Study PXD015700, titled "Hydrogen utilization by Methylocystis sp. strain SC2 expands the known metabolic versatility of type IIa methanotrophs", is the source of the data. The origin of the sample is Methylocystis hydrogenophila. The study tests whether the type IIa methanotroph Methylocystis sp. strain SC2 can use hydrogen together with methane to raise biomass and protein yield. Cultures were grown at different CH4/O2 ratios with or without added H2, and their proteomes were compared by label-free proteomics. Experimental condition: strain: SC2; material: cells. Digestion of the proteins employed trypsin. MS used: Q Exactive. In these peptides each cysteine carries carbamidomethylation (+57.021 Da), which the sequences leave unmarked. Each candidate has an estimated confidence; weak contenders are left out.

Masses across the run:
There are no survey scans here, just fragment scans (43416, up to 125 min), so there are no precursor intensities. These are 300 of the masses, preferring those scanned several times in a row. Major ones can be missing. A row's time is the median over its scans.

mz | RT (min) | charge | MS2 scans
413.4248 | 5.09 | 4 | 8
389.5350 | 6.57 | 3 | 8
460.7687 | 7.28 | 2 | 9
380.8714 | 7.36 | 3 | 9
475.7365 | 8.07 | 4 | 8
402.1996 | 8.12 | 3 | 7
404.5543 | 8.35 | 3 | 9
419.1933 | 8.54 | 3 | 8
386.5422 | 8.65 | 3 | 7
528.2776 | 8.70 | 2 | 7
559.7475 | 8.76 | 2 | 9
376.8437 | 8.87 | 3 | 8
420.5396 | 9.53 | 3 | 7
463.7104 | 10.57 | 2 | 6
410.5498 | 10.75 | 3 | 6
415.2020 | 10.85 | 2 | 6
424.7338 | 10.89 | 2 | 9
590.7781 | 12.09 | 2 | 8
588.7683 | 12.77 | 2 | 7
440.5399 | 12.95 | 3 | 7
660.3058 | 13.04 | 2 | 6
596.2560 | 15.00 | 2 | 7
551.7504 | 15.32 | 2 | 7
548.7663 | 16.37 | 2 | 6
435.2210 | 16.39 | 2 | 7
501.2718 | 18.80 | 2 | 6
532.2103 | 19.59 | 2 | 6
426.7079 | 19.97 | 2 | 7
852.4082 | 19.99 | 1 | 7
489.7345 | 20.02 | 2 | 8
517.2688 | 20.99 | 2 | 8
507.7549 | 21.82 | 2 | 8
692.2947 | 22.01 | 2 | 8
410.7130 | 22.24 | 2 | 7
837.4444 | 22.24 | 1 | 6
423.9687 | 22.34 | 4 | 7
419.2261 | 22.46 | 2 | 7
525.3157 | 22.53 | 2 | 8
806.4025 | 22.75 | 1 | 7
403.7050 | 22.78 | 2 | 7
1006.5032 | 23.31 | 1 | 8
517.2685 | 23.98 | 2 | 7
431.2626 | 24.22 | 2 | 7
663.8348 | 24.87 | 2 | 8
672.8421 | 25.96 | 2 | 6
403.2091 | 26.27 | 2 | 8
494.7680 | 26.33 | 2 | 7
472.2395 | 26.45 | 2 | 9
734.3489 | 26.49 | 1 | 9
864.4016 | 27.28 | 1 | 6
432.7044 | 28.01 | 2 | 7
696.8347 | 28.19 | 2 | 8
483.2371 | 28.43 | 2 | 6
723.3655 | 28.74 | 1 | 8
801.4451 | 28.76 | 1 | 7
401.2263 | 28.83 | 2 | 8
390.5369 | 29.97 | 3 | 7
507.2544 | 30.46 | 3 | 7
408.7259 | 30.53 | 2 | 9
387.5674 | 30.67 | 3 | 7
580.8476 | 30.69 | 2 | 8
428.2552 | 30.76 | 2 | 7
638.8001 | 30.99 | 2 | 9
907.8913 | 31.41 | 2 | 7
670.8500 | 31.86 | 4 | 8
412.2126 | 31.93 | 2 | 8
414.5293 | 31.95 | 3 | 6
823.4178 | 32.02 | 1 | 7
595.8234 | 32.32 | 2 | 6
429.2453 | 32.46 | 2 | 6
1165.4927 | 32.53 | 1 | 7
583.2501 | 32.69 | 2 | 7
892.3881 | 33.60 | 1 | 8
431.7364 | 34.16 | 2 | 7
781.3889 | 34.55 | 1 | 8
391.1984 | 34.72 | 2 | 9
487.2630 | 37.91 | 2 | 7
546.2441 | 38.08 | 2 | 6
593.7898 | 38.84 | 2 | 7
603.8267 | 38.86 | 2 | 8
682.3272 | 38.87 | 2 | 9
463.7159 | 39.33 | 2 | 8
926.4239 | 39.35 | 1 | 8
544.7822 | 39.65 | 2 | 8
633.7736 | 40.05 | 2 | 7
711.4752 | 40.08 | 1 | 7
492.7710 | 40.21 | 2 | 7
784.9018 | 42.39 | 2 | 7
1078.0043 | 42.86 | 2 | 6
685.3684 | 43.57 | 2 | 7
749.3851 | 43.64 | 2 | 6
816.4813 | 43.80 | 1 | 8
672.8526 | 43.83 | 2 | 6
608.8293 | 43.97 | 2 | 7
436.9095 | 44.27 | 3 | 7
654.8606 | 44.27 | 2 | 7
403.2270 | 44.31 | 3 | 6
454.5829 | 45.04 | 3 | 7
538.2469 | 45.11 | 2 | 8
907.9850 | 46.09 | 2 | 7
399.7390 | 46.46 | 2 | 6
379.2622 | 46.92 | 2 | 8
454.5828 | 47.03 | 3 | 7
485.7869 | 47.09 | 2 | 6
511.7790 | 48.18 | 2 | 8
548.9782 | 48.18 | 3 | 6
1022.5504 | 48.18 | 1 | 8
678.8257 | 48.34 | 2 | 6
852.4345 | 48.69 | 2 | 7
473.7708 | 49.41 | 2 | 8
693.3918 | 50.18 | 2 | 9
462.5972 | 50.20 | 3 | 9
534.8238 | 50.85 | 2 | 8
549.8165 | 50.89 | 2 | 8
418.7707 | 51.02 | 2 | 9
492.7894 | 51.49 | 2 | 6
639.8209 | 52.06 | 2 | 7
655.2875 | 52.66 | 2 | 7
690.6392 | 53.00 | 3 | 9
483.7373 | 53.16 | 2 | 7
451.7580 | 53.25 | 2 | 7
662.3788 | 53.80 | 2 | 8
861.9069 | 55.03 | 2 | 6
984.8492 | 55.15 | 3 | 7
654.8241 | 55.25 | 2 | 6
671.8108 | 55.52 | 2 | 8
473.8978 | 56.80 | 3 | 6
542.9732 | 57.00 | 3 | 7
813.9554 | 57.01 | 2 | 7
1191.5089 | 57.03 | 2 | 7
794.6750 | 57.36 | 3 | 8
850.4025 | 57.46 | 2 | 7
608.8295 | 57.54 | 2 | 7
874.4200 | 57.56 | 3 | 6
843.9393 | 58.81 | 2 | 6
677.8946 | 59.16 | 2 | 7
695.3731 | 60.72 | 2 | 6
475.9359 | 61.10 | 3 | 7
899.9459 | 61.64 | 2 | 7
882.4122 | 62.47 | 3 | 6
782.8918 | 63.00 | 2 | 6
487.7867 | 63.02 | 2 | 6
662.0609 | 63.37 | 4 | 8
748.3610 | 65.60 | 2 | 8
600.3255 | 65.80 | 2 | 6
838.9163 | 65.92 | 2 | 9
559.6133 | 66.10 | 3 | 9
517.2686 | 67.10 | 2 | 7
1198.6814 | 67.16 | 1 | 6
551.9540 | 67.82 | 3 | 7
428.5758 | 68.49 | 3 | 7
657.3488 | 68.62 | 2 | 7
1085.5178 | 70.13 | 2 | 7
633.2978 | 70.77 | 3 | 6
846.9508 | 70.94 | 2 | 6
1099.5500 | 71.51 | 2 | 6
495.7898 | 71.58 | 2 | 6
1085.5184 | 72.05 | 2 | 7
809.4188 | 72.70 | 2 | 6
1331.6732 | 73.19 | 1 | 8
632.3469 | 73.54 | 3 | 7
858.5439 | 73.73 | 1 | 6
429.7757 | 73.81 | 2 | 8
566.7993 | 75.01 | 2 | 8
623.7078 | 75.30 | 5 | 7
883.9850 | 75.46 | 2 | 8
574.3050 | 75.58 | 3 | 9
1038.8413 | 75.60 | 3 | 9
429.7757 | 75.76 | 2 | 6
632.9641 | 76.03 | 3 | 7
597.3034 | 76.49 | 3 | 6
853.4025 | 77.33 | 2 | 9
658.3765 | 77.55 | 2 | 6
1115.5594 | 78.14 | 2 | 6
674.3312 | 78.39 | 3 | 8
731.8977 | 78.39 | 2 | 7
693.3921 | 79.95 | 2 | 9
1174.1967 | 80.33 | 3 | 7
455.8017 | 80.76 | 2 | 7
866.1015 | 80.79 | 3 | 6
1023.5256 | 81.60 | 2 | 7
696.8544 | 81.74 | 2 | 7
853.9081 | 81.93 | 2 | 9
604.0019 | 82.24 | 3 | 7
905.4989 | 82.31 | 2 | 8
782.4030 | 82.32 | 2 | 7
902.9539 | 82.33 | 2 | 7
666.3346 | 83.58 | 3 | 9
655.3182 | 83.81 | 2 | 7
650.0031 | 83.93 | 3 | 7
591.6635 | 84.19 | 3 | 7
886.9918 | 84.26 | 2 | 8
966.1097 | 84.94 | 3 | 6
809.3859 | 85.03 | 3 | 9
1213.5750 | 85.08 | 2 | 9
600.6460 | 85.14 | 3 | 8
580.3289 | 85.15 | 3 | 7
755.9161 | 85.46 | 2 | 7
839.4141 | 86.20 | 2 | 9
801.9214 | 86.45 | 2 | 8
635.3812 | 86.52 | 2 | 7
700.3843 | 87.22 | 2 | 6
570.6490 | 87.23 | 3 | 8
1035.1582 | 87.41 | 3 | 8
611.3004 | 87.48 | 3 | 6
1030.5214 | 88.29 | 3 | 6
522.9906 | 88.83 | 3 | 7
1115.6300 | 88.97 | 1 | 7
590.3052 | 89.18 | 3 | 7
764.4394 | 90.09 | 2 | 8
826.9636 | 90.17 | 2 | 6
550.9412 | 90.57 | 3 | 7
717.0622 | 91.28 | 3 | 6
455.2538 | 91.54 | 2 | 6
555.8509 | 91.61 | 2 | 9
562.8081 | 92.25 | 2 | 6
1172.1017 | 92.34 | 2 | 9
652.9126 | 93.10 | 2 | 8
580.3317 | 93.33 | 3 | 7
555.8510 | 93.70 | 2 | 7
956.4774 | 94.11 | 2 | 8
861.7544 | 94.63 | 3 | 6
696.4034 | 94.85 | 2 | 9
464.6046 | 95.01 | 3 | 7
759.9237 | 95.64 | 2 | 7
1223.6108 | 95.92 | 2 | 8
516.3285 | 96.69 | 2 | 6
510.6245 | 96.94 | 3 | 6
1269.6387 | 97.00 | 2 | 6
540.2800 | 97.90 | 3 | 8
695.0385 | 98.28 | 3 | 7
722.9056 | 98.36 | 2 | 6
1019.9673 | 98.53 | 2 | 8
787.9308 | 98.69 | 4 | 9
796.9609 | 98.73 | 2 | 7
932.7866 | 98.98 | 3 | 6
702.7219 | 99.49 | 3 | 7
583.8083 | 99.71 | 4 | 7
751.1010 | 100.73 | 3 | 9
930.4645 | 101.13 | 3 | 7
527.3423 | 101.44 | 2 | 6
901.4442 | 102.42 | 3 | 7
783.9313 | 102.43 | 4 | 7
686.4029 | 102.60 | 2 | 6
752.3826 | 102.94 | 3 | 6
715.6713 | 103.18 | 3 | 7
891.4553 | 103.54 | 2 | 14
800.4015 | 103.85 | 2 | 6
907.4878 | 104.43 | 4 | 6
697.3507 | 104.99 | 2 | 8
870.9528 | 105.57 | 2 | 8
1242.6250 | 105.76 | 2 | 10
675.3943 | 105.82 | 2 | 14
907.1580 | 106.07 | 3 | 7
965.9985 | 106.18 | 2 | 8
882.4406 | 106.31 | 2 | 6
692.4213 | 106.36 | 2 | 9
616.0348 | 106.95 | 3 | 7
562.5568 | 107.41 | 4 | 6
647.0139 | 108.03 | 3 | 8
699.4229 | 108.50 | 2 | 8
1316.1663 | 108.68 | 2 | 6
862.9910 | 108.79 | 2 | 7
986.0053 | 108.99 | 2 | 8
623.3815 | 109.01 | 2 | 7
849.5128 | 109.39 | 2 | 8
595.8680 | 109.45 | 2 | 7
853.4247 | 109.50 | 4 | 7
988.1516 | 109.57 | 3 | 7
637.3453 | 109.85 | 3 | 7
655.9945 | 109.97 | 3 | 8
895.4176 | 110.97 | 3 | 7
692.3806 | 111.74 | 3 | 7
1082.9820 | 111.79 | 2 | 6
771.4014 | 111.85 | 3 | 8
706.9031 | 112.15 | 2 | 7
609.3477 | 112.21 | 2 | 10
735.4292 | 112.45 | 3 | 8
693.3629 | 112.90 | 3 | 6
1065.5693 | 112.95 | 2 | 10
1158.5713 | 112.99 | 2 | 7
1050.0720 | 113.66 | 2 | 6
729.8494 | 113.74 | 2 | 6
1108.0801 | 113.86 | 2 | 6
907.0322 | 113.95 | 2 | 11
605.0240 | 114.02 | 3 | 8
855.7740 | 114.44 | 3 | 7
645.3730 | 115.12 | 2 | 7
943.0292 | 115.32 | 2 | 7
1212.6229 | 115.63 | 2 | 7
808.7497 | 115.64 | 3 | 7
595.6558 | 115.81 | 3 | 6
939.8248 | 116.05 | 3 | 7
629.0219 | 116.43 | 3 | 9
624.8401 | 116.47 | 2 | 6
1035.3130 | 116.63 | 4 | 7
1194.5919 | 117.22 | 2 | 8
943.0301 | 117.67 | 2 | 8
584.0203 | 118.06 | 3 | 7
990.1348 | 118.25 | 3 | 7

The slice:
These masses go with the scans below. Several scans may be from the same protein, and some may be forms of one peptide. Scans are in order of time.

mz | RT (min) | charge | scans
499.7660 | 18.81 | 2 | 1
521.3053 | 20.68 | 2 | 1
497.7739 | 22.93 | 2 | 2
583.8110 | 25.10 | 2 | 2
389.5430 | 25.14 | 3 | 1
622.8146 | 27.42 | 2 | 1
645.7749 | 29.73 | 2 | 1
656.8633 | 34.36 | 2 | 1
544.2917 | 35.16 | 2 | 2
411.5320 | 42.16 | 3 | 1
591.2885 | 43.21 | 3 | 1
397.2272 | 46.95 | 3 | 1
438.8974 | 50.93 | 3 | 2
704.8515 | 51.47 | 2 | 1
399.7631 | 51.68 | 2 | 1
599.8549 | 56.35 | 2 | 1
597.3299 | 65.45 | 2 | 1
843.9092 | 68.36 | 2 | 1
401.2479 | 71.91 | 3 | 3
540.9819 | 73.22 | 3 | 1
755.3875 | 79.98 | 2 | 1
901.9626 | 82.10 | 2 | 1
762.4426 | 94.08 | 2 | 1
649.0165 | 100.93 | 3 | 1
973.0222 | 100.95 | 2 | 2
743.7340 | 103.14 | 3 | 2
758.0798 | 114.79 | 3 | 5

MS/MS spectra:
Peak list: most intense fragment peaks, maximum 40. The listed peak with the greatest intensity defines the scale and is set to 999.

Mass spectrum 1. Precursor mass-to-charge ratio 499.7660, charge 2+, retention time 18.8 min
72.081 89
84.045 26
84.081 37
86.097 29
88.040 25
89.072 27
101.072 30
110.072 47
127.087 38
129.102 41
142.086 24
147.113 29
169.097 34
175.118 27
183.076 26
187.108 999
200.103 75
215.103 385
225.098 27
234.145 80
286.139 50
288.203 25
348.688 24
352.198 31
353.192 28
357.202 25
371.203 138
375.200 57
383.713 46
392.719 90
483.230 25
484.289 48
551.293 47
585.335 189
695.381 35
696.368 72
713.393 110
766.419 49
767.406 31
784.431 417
Identified fragments: V immonium 72.081; Q-NH3 immonium 84.045; K-NH3 immonium 84.081; L/I immonium 86.097; a1 88.040; Q immonium 101.072; H immonium 110.072; y1-H2O 129.102; y1 147.113; a2 187.108; AQ internal 200.103; b2 215.103; HS internal 225.098; y2 234.145; b3 286.139; y6-NH3++ 348.688; TLH internal 352.198; y3-H2O 353.192; y6++ 357.202; y3 371.203; y7-H2O++ 383.713; y7++ 392.719; y4 484.289; y5 585.335; y6-H2O 695.381; y6-NH3 696.368; y6 713.393; y7-H2O 766.419; y7-NH3 767.406; y7 784.431
Possible identities:
1) DVAQTLHSK (0.99)

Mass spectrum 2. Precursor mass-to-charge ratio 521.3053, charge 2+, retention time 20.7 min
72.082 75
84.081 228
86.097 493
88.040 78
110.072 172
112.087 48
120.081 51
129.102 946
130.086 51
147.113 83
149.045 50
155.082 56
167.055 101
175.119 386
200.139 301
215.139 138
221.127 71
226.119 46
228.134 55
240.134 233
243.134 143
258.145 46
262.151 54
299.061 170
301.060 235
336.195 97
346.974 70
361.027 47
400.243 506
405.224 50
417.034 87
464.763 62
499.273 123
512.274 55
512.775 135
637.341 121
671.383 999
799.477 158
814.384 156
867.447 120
Identified fragments: K-NH3 immonium 84.081; L/I immonium 86.097; R-NH3 immonium 112.087; y1 175.119; a2 215.139; PQ internal 226.119; EK-H2O internal 240.134; b2 243.134; EK internal 258.145; y2 262.151; y6++ 336.195; y7++ 400.243; y8++ 464.763; y6 671.383; y7 799.477
Possible identities:
1) IEKPQAISR (0.99)

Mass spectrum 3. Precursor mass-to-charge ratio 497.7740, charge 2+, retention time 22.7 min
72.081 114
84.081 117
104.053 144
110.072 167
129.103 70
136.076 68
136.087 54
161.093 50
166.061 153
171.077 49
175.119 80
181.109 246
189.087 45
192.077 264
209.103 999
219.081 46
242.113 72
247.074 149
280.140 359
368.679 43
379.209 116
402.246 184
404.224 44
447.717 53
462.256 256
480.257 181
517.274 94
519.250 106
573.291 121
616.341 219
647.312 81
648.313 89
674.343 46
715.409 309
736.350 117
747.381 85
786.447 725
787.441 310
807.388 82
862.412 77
Identified fragments: V immonium 72.081; H immonium 110.072; y1 175.119; a2 181.109; b2 209.103; b3 280.140; b4 379.209; y4 402.246; y9++ 462.256; y5 517.274; y6 616.341; y7 715.409; y8 786.447
Possible identities:
1) AHAVVDVAGR (0.99)

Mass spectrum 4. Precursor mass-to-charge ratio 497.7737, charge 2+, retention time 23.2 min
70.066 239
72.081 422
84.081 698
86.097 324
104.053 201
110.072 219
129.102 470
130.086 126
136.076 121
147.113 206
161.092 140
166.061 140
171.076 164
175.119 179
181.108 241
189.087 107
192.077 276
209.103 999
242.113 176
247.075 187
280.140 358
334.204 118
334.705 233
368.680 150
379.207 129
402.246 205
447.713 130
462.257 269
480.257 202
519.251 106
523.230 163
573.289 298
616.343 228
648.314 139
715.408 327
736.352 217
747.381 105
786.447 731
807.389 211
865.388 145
Same precursor as scan 3 and at about the same time. Recurring here: scan 3's b3, b4, y1, y4, y6, y7, y8 and y9++.
Identified fragments: V immonium 72.081; H immonium 110.072; y1 175.119; a2 181.108; b2 209.103; b3 280.140; b4 379.207; y4 402.246; y9++ 462.257; y6 616.343; y7 715.408; y8 786.447
Possible identities:
1) AHAVVDVAGR (0.99)

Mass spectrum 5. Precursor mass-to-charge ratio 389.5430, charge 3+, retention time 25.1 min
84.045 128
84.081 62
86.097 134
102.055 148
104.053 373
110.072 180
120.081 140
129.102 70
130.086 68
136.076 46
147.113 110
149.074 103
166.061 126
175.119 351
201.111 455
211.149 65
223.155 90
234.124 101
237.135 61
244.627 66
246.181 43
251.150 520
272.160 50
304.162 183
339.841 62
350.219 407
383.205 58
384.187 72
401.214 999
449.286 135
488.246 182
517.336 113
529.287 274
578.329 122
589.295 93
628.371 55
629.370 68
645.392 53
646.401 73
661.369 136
Identified fragments: E-H2O immonium 84.045; L/I immonium 86.097; E immonium 102.055; H immonium 110.072; y1 175.119; y3++ 201.111; a2 223.155; HV internal 237.135; y4++ 244.627; b2 251.150; y2 304.162; b3 350.219; y3-H2O 383.205; y3-NH3 384.187; y3 401.214; b4 449.286; y4 488.246; b5 578.329; y5 589.295; b6-H2O 661.369
Possible identities:
1) LHVVETSPER (0.99)

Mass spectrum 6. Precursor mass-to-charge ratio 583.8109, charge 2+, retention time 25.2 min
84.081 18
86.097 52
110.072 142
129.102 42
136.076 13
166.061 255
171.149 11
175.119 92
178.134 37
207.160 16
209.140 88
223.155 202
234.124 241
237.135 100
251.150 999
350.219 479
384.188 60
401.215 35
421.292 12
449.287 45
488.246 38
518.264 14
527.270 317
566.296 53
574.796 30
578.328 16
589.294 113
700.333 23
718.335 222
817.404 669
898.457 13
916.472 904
Same neutral mass as scan 5, at another charge and at about the same time. Shared peaks include that scan's b2, b3, b4, b5, y1, y3, y4 and y5.
Identified fragments: L/I immonium 86.097; H immonium 110.072; y1 175.119; HV-CO internal 209.140; a2 223.155; HV internal 237.135; b2 251.150; b3 350.219; y3-NH3 384.188; y3 401.215; a4 421.292; b4 449.287; y4 488.246; y9-H2O++ 518.264; y9++ 527.270; b5 578.328; y5 589.294; y6 718.335; y7 817.404; y8-H2O 898.457; y8 916.472
Possible identities:
1) LHVVETSPER (0.99)

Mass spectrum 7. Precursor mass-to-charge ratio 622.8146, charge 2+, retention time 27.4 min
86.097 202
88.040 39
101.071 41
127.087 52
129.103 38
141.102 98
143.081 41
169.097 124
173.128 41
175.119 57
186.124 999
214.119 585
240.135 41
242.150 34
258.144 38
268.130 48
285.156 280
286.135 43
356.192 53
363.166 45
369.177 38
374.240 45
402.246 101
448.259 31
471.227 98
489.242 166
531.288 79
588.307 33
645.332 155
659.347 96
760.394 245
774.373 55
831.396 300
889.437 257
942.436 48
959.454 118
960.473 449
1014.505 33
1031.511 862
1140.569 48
Identified fragments: -
Possible identities: no peptide assigned

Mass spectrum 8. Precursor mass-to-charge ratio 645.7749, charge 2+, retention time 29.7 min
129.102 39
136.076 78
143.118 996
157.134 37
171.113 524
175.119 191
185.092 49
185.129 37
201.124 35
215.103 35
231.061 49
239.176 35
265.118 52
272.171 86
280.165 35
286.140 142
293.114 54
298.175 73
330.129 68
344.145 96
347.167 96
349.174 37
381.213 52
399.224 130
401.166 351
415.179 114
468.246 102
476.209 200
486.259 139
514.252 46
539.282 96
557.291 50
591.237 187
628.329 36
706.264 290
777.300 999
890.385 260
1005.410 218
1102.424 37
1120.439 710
Identified fragments: a2 143.118; IA-CO internal 157.134; b2 171.113; y1 175.119; IA internal 185.129; VD internal 215.103; DD internal 231.061; b3 286.140; VDD internal 330.129; DDI internal 344.145; y3 347.167; b4 401.166; DDIA internal 415.179; y4 476.209; a5 486.259; b5 514.252; y5 591.237; y6 706.264; y7 777.300; y8 890.385; y9 1005.410; y10-H2O 1102.424; y10 1120.439
Possible identities:
1) AVDDIADDEGDR (0.99)

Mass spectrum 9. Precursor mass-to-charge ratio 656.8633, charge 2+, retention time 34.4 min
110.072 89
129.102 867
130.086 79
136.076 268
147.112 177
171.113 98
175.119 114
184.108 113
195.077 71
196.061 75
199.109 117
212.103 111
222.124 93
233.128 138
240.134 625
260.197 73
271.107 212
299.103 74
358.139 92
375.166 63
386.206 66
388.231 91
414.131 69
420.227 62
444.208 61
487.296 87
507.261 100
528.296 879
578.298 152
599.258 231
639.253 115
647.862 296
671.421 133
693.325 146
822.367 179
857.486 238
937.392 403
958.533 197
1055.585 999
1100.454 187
Identified fragments: PT-CO internal 171.113; y1 175.119; PT internal 199.109; b2-H2O 240.134; y4 388.231; y5 487.296; y11++ 528.296; parent-H2O++ 647.862; y7 671.421; y9 857.486; y10 958.533; y11 1055.585
Possible identities:
1) EKPTGEALVGGVR (0.99)

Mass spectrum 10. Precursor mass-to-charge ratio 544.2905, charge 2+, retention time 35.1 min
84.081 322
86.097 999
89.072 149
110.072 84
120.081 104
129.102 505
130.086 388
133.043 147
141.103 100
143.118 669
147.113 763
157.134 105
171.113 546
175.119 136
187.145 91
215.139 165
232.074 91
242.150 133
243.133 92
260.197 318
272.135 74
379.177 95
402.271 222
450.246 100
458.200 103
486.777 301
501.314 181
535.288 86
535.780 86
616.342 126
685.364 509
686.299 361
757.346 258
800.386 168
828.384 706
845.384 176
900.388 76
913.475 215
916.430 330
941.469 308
Identified fragments: K-NH3 immonium 84.081; L/I immonium 86.097; y1-H2O 129.102; y1-NH3 130.086; y1 147.113; y2 260.197; b2 272.135; b7++ 379.177; y4 402.271; b4 458.200; y9++ 486.777; parent-H2O++ 535.288; parent-NH3++ 535.780; b7 757.346; a8 800.386; b8 828.384; a9 913.475; b9 941.469
Possible identities:
1) DRADLDAALK (0.99)

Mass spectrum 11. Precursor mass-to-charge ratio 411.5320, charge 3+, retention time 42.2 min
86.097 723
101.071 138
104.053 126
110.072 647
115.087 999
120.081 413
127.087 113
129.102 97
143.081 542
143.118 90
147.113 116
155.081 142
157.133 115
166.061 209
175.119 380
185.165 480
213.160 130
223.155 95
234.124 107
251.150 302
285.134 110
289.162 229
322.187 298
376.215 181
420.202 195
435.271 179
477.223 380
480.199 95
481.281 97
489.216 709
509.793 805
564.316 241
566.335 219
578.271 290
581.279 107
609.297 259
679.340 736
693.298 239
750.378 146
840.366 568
Identified fragments: L/I immonium 86.097; M immonium 104.053; H immonium 110.072; a2 115.087; F immonium 120.081; b2 143.081; y1 175.119; IH-CO internal 223.155; IH internal 251.150; HF internal 285.134; y2 289.162; y3 420.202; y4 477.223; y8++ 489.216; y5 578.271; y10++ 581.279; y6 693.298; y7 840.366
Possible identities:
1) AAIHFDTGMNR (0.99)
Probable co-eluting peptide: AADELFR, charge 2, m/z 411.21; its peaks: y2 322.187; y3 435.271; y4 564.316; y5 679.340; y6 750.378

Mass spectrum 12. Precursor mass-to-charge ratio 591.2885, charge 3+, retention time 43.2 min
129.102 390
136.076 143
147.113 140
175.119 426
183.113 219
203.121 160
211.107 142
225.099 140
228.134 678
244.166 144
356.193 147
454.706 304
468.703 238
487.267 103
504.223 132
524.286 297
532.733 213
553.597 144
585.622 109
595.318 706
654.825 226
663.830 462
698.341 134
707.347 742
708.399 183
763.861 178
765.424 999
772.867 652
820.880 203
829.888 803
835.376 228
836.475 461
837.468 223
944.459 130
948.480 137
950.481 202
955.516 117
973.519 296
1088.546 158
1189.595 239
Identified fragments: Y immonium 136.076; y1 175.119; b2-NH3 211.107; SH internal 225.099; b2 228.134; b8++ 468.703; y9++ 487.267; b9++ 504.223; y4 524.286; b10++ 532.733; y15+++ 553.597; y5 595.318; y12-H2O++ 654.825; y12++ 663.830; y13-H2O++ 698.341; y13++ 707.347; y6 708.399; y14-H2O++ 763.861; y7 765.424; y14++ 772.867; y15-H2O++ 820.880; y15++ 829.888; y9-H2O 955.516; y9 973.519; y10 1088.546; y11 1189.595
Possible identities:
1) INMSHTDHAGLASYVR (0.99)

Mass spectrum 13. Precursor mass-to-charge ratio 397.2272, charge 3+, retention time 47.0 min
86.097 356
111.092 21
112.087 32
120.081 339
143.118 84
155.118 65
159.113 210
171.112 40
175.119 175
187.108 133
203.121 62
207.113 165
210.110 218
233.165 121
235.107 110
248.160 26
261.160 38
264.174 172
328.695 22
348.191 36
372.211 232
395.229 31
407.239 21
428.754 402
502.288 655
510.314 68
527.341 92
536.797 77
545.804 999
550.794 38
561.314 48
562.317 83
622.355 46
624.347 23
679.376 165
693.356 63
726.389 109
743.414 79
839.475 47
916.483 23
Identified fragments: L/I immonium 86.097; R-NH3 immonium 112.087; F immonium 120.081; a2 159.113; y1 175.119; b2 187.108; SF-CO internal 207.113; FL-CO internal 233.165; SF internal 235.107; FL internal 261.160; y4++ 264.174; y5++ 328.695; SFL internal 348.191; y6++ 372.211; y7++ 428.754; y8++ 502.288; y4-NH3 510.314; y4 527.341; y9-H2O++ 536.797; y9++ 545.804; y6-NH3 726.389; y6 743.414; y7-NH3 839.475
Possible identities:
1) VSFLSEPVRR (0.99)

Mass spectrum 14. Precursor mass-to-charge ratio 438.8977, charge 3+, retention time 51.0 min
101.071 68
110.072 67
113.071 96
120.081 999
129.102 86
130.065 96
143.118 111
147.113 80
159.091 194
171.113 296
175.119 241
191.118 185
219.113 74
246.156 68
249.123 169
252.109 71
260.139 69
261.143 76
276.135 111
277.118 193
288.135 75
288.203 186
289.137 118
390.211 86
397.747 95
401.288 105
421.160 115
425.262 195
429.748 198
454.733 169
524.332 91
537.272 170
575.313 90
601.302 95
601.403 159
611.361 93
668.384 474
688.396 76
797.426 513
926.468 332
Identified fragments: H immonium 110.072; F immonium 120.081; a2 143.118; b2 171.113; y1 175.119; AF-CO internal 191.118; AF internal 219.113; FE-CO internal 249.123; GAF internal 276.135; FE internal 277.118; y2 288.203; y7-H2O++ 390.211; y3 425.262; y8-H2O++ 454.733; y4 524.332; y9++ 537.272; y11++ 601.302; y5 611.361; y6 668.384; y7 797.426; y8 926.468
Possible identities:
1) IGAFEEGSVHLR (0.99)

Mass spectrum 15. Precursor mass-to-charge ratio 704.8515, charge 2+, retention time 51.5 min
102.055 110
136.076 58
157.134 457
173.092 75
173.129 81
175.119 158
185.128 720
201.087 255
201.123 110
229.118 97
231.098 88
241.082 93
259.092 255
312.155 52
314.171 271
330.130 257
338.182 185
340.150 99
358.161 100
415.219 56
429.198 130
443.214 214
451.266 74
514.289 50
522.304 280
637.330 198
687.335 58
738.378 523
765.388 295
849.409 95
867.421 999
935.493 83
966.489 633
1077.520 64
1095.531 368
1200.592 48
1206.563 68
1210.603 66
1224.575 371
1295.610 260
Identified fragments: E immonium 102.055; Y immonium 136.076; a2 157.134; AE-CO internal 173.092; y1 175.119; b2 185.128; AE internal 201.087; EV-CO internal 201.123; EV internal 229.118; ET internal 231.098; EE-H2O internal 241.082; EE internal 259.092; b3 314.171; AEE internal 330.130; y2 338.182; EEV-H2O internal 340.150; EEV internal 358.161; a4 415.219; AEEV internal 429.198; b4 443.214; y3 451.266; y4 522.304; y5 637.330; y6 738.378; y7-H2O 849.409; y7 867.421; y8 966.489; y9-H2O 1077.520; y9 1095.531; y10-H2O 1206.563; y10 1224.575; y11 1295.610
Possible identities:
1) IAEEVETDAIYR (0.99)

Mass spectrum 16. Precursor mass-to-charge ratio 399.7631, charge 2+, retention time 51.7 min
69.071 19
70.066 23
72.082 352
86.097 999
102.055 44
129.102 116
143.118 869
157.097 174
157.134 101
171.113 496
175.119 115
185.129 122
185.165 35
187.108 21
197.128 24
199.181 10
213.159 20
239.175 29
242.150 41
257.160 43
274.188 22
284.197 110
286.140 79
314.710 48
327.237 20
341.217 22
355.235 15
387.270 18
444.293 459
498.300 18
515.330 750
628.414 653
Identified fragments: V immonium 72.082; L/I immonium 86.097; a2 143.118; IA-CO internal 157.134; b2 171.113; y1 175.119; IA internal 185.129; VI-CO internal 185.165; VI internal 213.159; IAG internal 242.150; y2-NH3 257.160; y2 274.188; b3 284.197; y6++ 314.710; a4 327.237; VIAG internal 341.217; b4 355.235; y3 387.270; y4 444.293; y5-NH3 498.300; y5 515.330; y6 628.414
Possible identities:
1) AVIAGLVR (0.99)

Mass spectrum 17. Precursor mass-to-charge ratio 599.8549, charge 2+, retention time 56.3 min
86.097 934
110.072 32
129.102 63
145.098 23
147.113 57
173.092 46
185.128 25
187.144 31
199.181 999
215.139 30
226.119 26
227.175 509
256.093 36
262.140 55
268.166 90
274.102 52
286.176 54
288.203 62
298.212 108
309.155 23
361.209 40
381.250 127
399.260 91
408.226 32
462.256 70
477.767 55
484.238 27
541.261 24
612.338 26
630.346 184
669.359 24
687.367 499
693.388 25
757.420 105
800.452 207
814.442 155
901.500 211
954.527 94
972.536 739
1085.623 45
Identified fragments: L/I immonium 86.097; y1-H2O 129.102; AT-CO internal 145.098; y1 147.113; AT internal 173.092; IA internal 185.128; TL-CO internal 187.144; a2 199.181; TL internal 215.139; GPA internal 226.119; b2 227.175; y2 262.140; LGP internal 268.166; IAT internal 286.176; b3 298.212; y3 361.209; b4-H2O 381.250; b4 399.260; y4 462.256; y10-H2O++ 477.767; PATVD internal 484.238; y6-H2O 612.338; y6 630.346; y7-H2O 669.359; y7 687.367; y8 800.452; y9 901.500; y10-H2O 954.527; y10 972.536; y11 1085.623
Possible identities:
1) IIATLGPATVDK (0.99)

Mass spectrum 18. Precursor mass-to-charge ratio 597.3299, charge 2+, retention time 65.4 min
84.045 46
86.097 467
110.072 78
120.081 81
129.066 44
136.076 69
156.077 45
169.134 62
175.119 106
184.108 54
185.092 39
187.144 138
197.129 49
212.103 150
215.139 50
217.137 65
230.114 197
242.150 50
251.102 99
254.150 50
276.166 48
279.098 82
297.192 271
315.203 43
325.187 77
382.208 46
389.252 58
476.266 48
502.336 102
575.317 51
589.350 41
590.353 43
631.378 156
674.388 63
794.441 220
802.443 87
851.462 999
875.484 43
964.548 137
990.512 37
Identified fragments: E-H2O immonium 84.045; L/I immonium 86.097; b2 129.066; Y immonium 136.076; y1 175.119; TI-CO internal 187.144; TI-H2O internal 197.129; b3-H2O 212.103; TI internal 215.139; b3 230.114; y2 276.166; b4-H2O 325.187; b5-H2O 382.208; y3 389.252; y4 502.336; y5 631.378; y6 794.441; y7 851.462; y8 964.548
Possible identities:
1) AGTIGYEILTR (0.99)

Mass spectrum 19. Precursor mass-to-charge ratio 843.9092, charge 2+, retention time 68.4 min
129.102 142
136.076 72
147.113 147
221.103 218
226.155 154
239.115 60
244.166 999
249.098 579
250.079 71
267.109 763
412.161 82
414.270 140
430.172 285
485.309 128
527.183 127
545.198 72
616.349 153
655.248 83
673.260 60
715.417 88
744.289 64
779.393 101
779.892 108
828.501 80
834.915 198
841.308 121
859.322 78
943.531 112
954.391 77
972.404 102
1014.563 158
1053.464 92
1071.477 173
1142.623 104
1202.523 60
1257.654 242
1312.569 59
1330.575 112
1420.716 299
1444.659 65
Identified fragments: y1-H2O 129.102; Y immonium 136.076; y1 147.113; y2-H2O 226.155; a2 239.115; y2 244.166; b2-H2O 249.098; b2 267.109; b3-H2O 412.161; y4 414.270; b3 430.172; y5 485.309; b4-H2O 527.183; b4 545.198; y6 616.349; b5-H2O 655.248; b5 673.260; y7 715.417; b6 744.289; y14++ 779.393; y14++ 13C 779.892; y8 828.501; parent-H2O++ 834.915; b7-H2O 841.308; b7 859.322; y9 943.531; b8-H2O 954.391; b8 972.404; y10 1014.563; b9-H2O 1053.464; b9 1071.477; y11 1142.623; b10 1202.523; y12 1257.654; b12-H2O 1312.569; b12 1330.575; y13 1420.716
Possible identities:
1) EHYDQADLVMAGLPK (0.99)

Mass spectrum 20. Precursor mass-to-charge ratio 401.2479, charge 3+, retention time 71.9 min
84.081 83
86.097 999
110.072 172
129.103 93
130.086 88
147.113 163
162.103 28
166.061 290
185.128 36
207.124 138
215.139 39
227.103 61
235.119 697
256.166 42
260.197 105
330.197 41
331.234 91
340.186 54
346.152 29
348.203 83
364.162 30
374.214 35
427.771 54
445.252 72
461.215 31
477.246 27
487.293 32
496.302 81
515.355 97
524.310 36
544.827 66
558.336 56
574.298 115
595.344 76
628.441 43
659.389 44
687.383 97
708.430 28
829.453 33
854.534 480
Identified fragments: K-NH3 immonium 84.081; L/I immonium 86.097; H immonium 110.072; y1-H2O 129.103; y1-NH3 130.086; y1 147.113; LA internal 185.128; PH-CO internal 207.124; PE internal 227.103; PH internal 235.119; LAA internal 256.166; y2 260.197; y3 331.234; PEI internal 340.186; HPE-H2O internal 346.152; b3 348.203; HPE internal 364.162; y8++ 427.771; b4 445.252; PHPE internal 461.215; HPEI internal 477.246; y9-H2O++ 487.293; y9++ 496.302; y5 515.355; PEILA internal 524.310; y10++ 544.827; b5 574.298; PEILAA internal 595.344; y6 628.441; a6 659.389; b6 687.383; y8 854.534
Possible identities:
1) LPHPEILAALK (0.99)

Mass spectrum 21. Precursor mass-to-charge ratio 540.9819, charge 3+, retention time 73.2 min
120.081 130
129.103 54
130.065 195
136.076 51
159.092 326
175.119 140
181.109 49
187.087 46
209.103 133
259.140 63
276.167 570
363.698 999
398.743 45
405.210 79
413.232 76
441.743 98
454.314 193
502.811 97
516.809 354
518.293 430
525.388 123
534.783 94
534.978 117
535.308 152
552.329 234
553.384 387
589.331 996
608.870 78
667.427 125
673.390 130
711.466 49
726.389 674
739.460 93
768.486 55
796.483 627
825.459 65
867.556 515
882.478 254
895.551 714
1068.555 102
Identified fragments: W immonium 159.092; y1 175.119; HA-CO internal 181.109; HA internal 209.103; y2-NH3 259.140; y2 276.167; y6++ 363.698; b7++ 398.743; y3 405.210; y7++ 413.232; y8++ 441.743; b4 454.314; b9++ 516.809; y4 518.293; a5 525.388; y9++ 534.783; parent-H2O+++ 534.978; parent-NH3+++ 535.308; b10++ 552.329; b5 553.384; y5 589.331; b11++ 608.870; b12++ 673.390; a6 711.466; y6 726.389; b6 739.460; a7 768.486; b7 796.483; y7 825.459; a8 867.556; y8 882.478; b8 895.551; y9 1068.555
Possible identities:
1) RLALVWGVHALETR (0.99)

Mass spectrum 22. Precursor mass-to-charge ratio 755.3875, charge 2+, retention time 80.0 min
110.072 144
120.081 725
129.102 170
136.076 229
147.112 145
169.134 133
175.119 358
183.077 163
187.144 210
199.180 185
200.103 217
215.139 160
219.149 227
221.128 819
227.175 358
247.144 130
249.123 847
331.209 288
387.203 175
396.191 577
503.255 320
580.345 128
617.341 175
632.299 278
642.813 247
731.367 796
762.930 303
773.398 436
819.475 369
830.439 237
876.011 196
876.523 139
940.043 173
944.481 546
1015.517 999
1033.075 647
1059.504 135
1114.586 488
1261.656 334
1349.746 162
Identified fragments: F immonium 120.081; y1 175.119; FV-CO internal 219.149; a2 221.128; FV internal 247.144; b2 249.123; b3 396.191; y5 503.255; y6 632.299; y7 731.367; y8 830.439; y9 944.481; y10 1015.517; y11 1114.586; y12 1261.656
Possible identities:
1) TFFVANVVEGEAAR (0.99)

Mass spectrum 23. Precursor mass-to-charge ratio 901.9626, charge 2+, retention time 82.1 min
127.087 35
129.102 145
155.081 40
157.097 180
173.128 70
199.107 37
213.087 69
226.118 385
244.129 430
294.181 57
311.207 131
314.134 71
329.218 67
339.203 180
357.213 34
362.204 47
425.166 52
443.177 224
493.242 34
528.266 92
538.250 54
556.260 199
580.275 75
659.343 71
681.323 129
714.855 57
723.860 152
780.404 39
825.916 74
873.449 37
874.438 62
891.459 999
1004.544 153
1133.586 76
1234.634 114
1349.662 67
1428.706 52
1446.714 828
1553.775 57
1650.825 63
Identified fragments: a2 129.102; b2 157.097; PD internal 213.087; b3-H2O 226.118; b3 244.129; PDT internal 314.134; a4 329.218; b4-H2O 339.203; b4 357.213; y3 362.204; PDTE internal 443.177; y4 493.242; PDTEI internal 556.260; y5 580.275; y6 681.323; y13-H2O++ 714.855; y13++ 723.860; y14++ 780.404; y16++ 873.449; y8-NH3 874.438; y8 891.459; y9 1004.544; y10 1133.586; y11 1234.634; y12 1349.662; y13-H2O 1428.706; y13 1446.714
Possible identities:
1) GVSLPDTEIPITSMTNK (0.99)

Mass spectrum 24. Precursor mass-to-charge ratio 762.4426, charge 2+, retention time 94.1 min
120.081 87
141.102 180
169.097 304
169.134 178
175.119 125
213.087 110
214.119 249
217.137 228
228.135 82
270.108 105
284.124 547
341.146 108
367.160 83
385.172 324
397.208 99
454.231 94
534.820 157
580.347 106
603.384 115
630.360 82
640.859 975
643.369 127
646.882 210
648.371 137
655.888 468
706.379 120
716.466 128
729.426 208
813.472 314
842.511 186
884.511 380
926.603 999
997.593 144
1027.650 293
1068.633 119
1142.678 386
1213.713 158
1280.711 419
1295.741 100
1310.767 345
Identified fragments: y1 175.119; b2 214.119; PAD internal 284.124; PADT internal 385.172; y5 603.384; y12-H2O++ 646.882; y12++ 655.888; y6 716.466; y8 926.603; y9 1027.650; y10 1142.678; y11 1213.713; y12 1310.767
Possible identities:
1) VNPADTPILTLTLR (0.99)

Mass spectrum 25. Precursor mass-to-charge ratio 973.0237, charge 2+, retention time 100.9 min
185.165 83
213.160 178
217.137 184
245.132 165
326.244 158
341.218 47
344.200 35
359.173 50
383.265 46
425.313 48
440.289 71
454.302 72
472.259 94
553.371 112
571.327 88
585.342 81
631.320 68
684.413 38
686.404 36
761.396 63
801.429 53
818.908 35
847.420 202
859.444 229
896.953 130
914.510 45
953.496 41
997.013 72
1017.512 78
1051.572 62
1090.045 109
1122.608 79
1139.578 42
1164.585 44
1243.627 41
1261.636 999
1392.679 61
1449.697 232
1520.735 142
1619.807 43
Identified fragments: a2 185.165; b2 213.160; MI-CO internal 217.137; MI internal 245.132; b3 326.244; IVAG internal 341.218; NMI internal 359.173; b4 425.313; b6 553.371; y12++ 631.320; b7 684.413; y8 859.444; y10 1017.512; y11 1164.585; y12-H2O 1243.627; y12 1261.636; y13 1392.679; y14 1449.697; y15 1520.735; y16 1619.807
Possible identities:
1) VIIVAGMPFGTPGATNMIR (0.99)

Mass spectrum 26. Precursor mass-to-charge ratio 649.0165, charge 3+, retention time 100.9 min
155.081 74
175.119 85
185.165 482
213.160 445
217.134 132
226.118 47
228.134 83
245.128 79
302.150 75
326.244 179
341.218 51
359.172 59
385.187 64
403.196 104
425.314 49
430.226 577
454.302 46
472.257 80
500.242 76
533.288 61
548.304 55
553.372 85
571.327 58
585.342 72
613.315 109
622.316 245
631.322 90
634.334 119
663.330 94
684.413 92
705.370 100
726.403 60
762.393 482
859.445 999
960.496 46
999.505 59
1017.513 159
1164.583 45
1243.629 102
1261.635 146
Same neutral mass as scan 25, at another charge and at about the same time. Shared peaks include scan 25's b4, b6, b7, y8, y10, y11, y12 and y12++.
Identified fragments: PG internal 155.081; y1 175.119; a2 185.165; b2 213.160; PF-CO internal 217.134; PGA internal 226.118; VAG internal 228.134; PF internal 245.128; PFG internal 302.150; b3 326.244; IVAG internal 341.218; NMI internal 359.172; PFGT internal 403.196; b4 425.314; y8++ 430.226; y4 533.288; b6 553.372; y12-H2O++ 622.316; y12++ 631.322; y5 634.334; b7 684.413; y6 705.370; y7 762.393; y8 859.445; y9 960.496; y10-H2O 999.505; y10 1017.513; y11 1164.583; y12-H2O 1243.629; y12 1261.635
Possible identities:
1) VIIVAGMPFGTPGATNMIR (0.99)

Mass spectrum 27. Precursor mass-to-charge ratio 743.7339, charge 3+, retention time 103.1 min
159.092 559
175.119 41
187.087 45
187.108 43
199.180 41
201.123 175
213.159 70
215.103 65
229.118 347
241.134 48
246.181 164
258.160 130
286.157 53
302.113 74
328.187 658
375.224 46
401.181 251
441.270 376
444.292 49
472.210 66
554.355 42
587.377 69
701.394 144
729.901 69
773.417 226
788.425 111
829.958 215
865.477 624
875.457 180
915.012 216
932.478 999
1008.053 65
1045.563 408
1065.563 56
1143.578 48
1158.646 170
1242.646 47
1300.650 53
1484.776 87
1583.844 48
Identified fragments: W immonium 159.092; a2 187.108; b2 215.103; y2 246.181; y3 375.224; b3 401.181; y5 587.377; y12++ 729.901; y13++ 773.417; y14++ 829.958; y15++ 865.477; y16++ 915.012; y17++ 1008.053; y18++ 1065.563
Possible identities:
1) VDWVAISFVQRPEDVLEVK (0.50)
2) VDWVAISFVQRPEDVIEVK (0.50)
These differ only by I and L, which have the same mass.
Probable co-eluting peptide: DIVLIGSSGAELGVR, charge 2, m/z 743.42; its peaks: y1 175.119; b2 229.118; b3 328.187; b4 441.270; y4 444.292; b5 554.355; y7 701.394; y8 788.425; y9 875.457; y10 932.478; y11 1045.563; y12 1158.646

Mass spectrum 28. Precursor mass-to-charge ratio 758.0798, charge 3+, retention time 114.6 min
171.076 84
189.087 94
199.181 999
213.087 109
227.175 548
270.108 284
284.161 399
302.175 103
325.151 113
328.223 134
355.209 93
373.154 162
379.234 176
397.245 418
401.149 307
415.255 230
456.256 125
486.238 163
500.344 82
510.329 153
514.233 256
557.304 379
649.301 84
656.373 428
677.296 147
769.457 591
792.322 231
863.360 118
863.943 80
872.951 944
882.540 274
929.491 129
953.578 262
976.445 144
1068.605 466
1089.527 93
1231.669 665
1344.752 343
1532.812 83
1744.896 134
Identified fragments: -
Possible identities: no reliable match

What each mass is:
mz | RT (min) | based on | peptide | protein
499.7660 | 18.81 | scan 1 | DVAQTLHSK | pyk
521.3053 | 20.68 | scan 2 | IEKPQAISR | pyk
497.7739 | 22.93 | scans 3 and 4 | AHAVVDVAGR | pyk
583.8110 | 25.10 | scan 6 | LHVVETSPER | pyk
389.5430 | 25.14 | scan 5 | LHVVETSPER | pyk
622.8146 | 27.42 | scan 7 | unlabelled | -
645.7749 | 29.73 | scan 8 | AVDDIADDEGDR | hpnD
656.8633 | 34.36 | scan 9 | EKPTGEALVGGVR | alr
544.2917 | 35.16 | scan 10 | DRADLDAALK | pyk
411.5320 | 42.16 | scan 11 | AAIHFDTGMNR | alr
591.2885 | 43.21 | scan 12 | INMSHTDHAGLASYVR | pyk
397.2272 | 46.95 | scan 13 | VSFLSEPVRR | hpnD
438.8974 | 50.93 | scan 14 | IGAFEEGSVHLR | pyk
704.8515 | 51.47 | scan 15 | IAEEVETDAIYR | pyk
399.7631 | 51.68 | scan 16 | AVIAGLVR | pyk
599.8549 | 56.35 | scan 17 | IIATLGPATVDK | pyk
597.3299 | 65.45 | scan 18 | AGTIGYEILTR | alr
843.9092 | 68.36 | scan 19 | EHYDQADLVMAGLPK | hpnD
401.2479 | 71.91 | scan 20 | LPHPEILAALK | pyk
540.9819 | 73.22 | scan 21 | RLALVWGVHALETR | pyk
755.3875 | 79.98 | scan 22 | TFFVANVVEGEAAR | alr
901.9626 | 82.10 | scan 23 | GVSLPDTEIPITSMTNK | pyk
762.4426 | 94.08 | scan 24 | VNPADTPILTLTLR | MMPL family transporter (A0ABX6EG77)
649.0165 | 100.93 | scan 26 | VIIVAGMPFGTPGATNMIR | pyk
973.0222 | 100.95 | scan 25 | VIIVAGMPFGTPGATNMIR | pyk
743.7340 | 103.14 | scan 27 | VDWVAISFVQRPEDVLEVK (I or L uncertain) | pyk
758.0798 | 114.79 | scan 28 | unlabelled | -

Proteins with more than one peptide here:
- Scans 1, 2, 3, 4, 5, 6, 10, 12, 14, 15, 16, 17, 20, 21, 23, 25, 26 and 27: 15 peptides of Pyruvate kinase (pyk, A0A3G8M4A2, Methylocystis rosea). These scans cover residues 9-28, 36-51, 77-88, 109-119, 133-152, 158-184, 187-205, 218-226, 328-339, 364-372, 408-421 and 449-467 of its 480 residues.
- Scans 8, 13 and 19: 3 peptides of Presqualene diphosphate synthase HpnD (hpnD, A0A3G8M1A2, Methylocystis rosea). These scans cover residues 47-58, 84-93 and 228-242 of its 291 residues.
- Scans 9, 11, 18 and 22: 4 peptides of Alanine racemase (alr, A0ABX6EG82, Methylocystis rosea). These scans cover residues 75-88, 137-147, 298-310 and 356-366 of its 378 residues.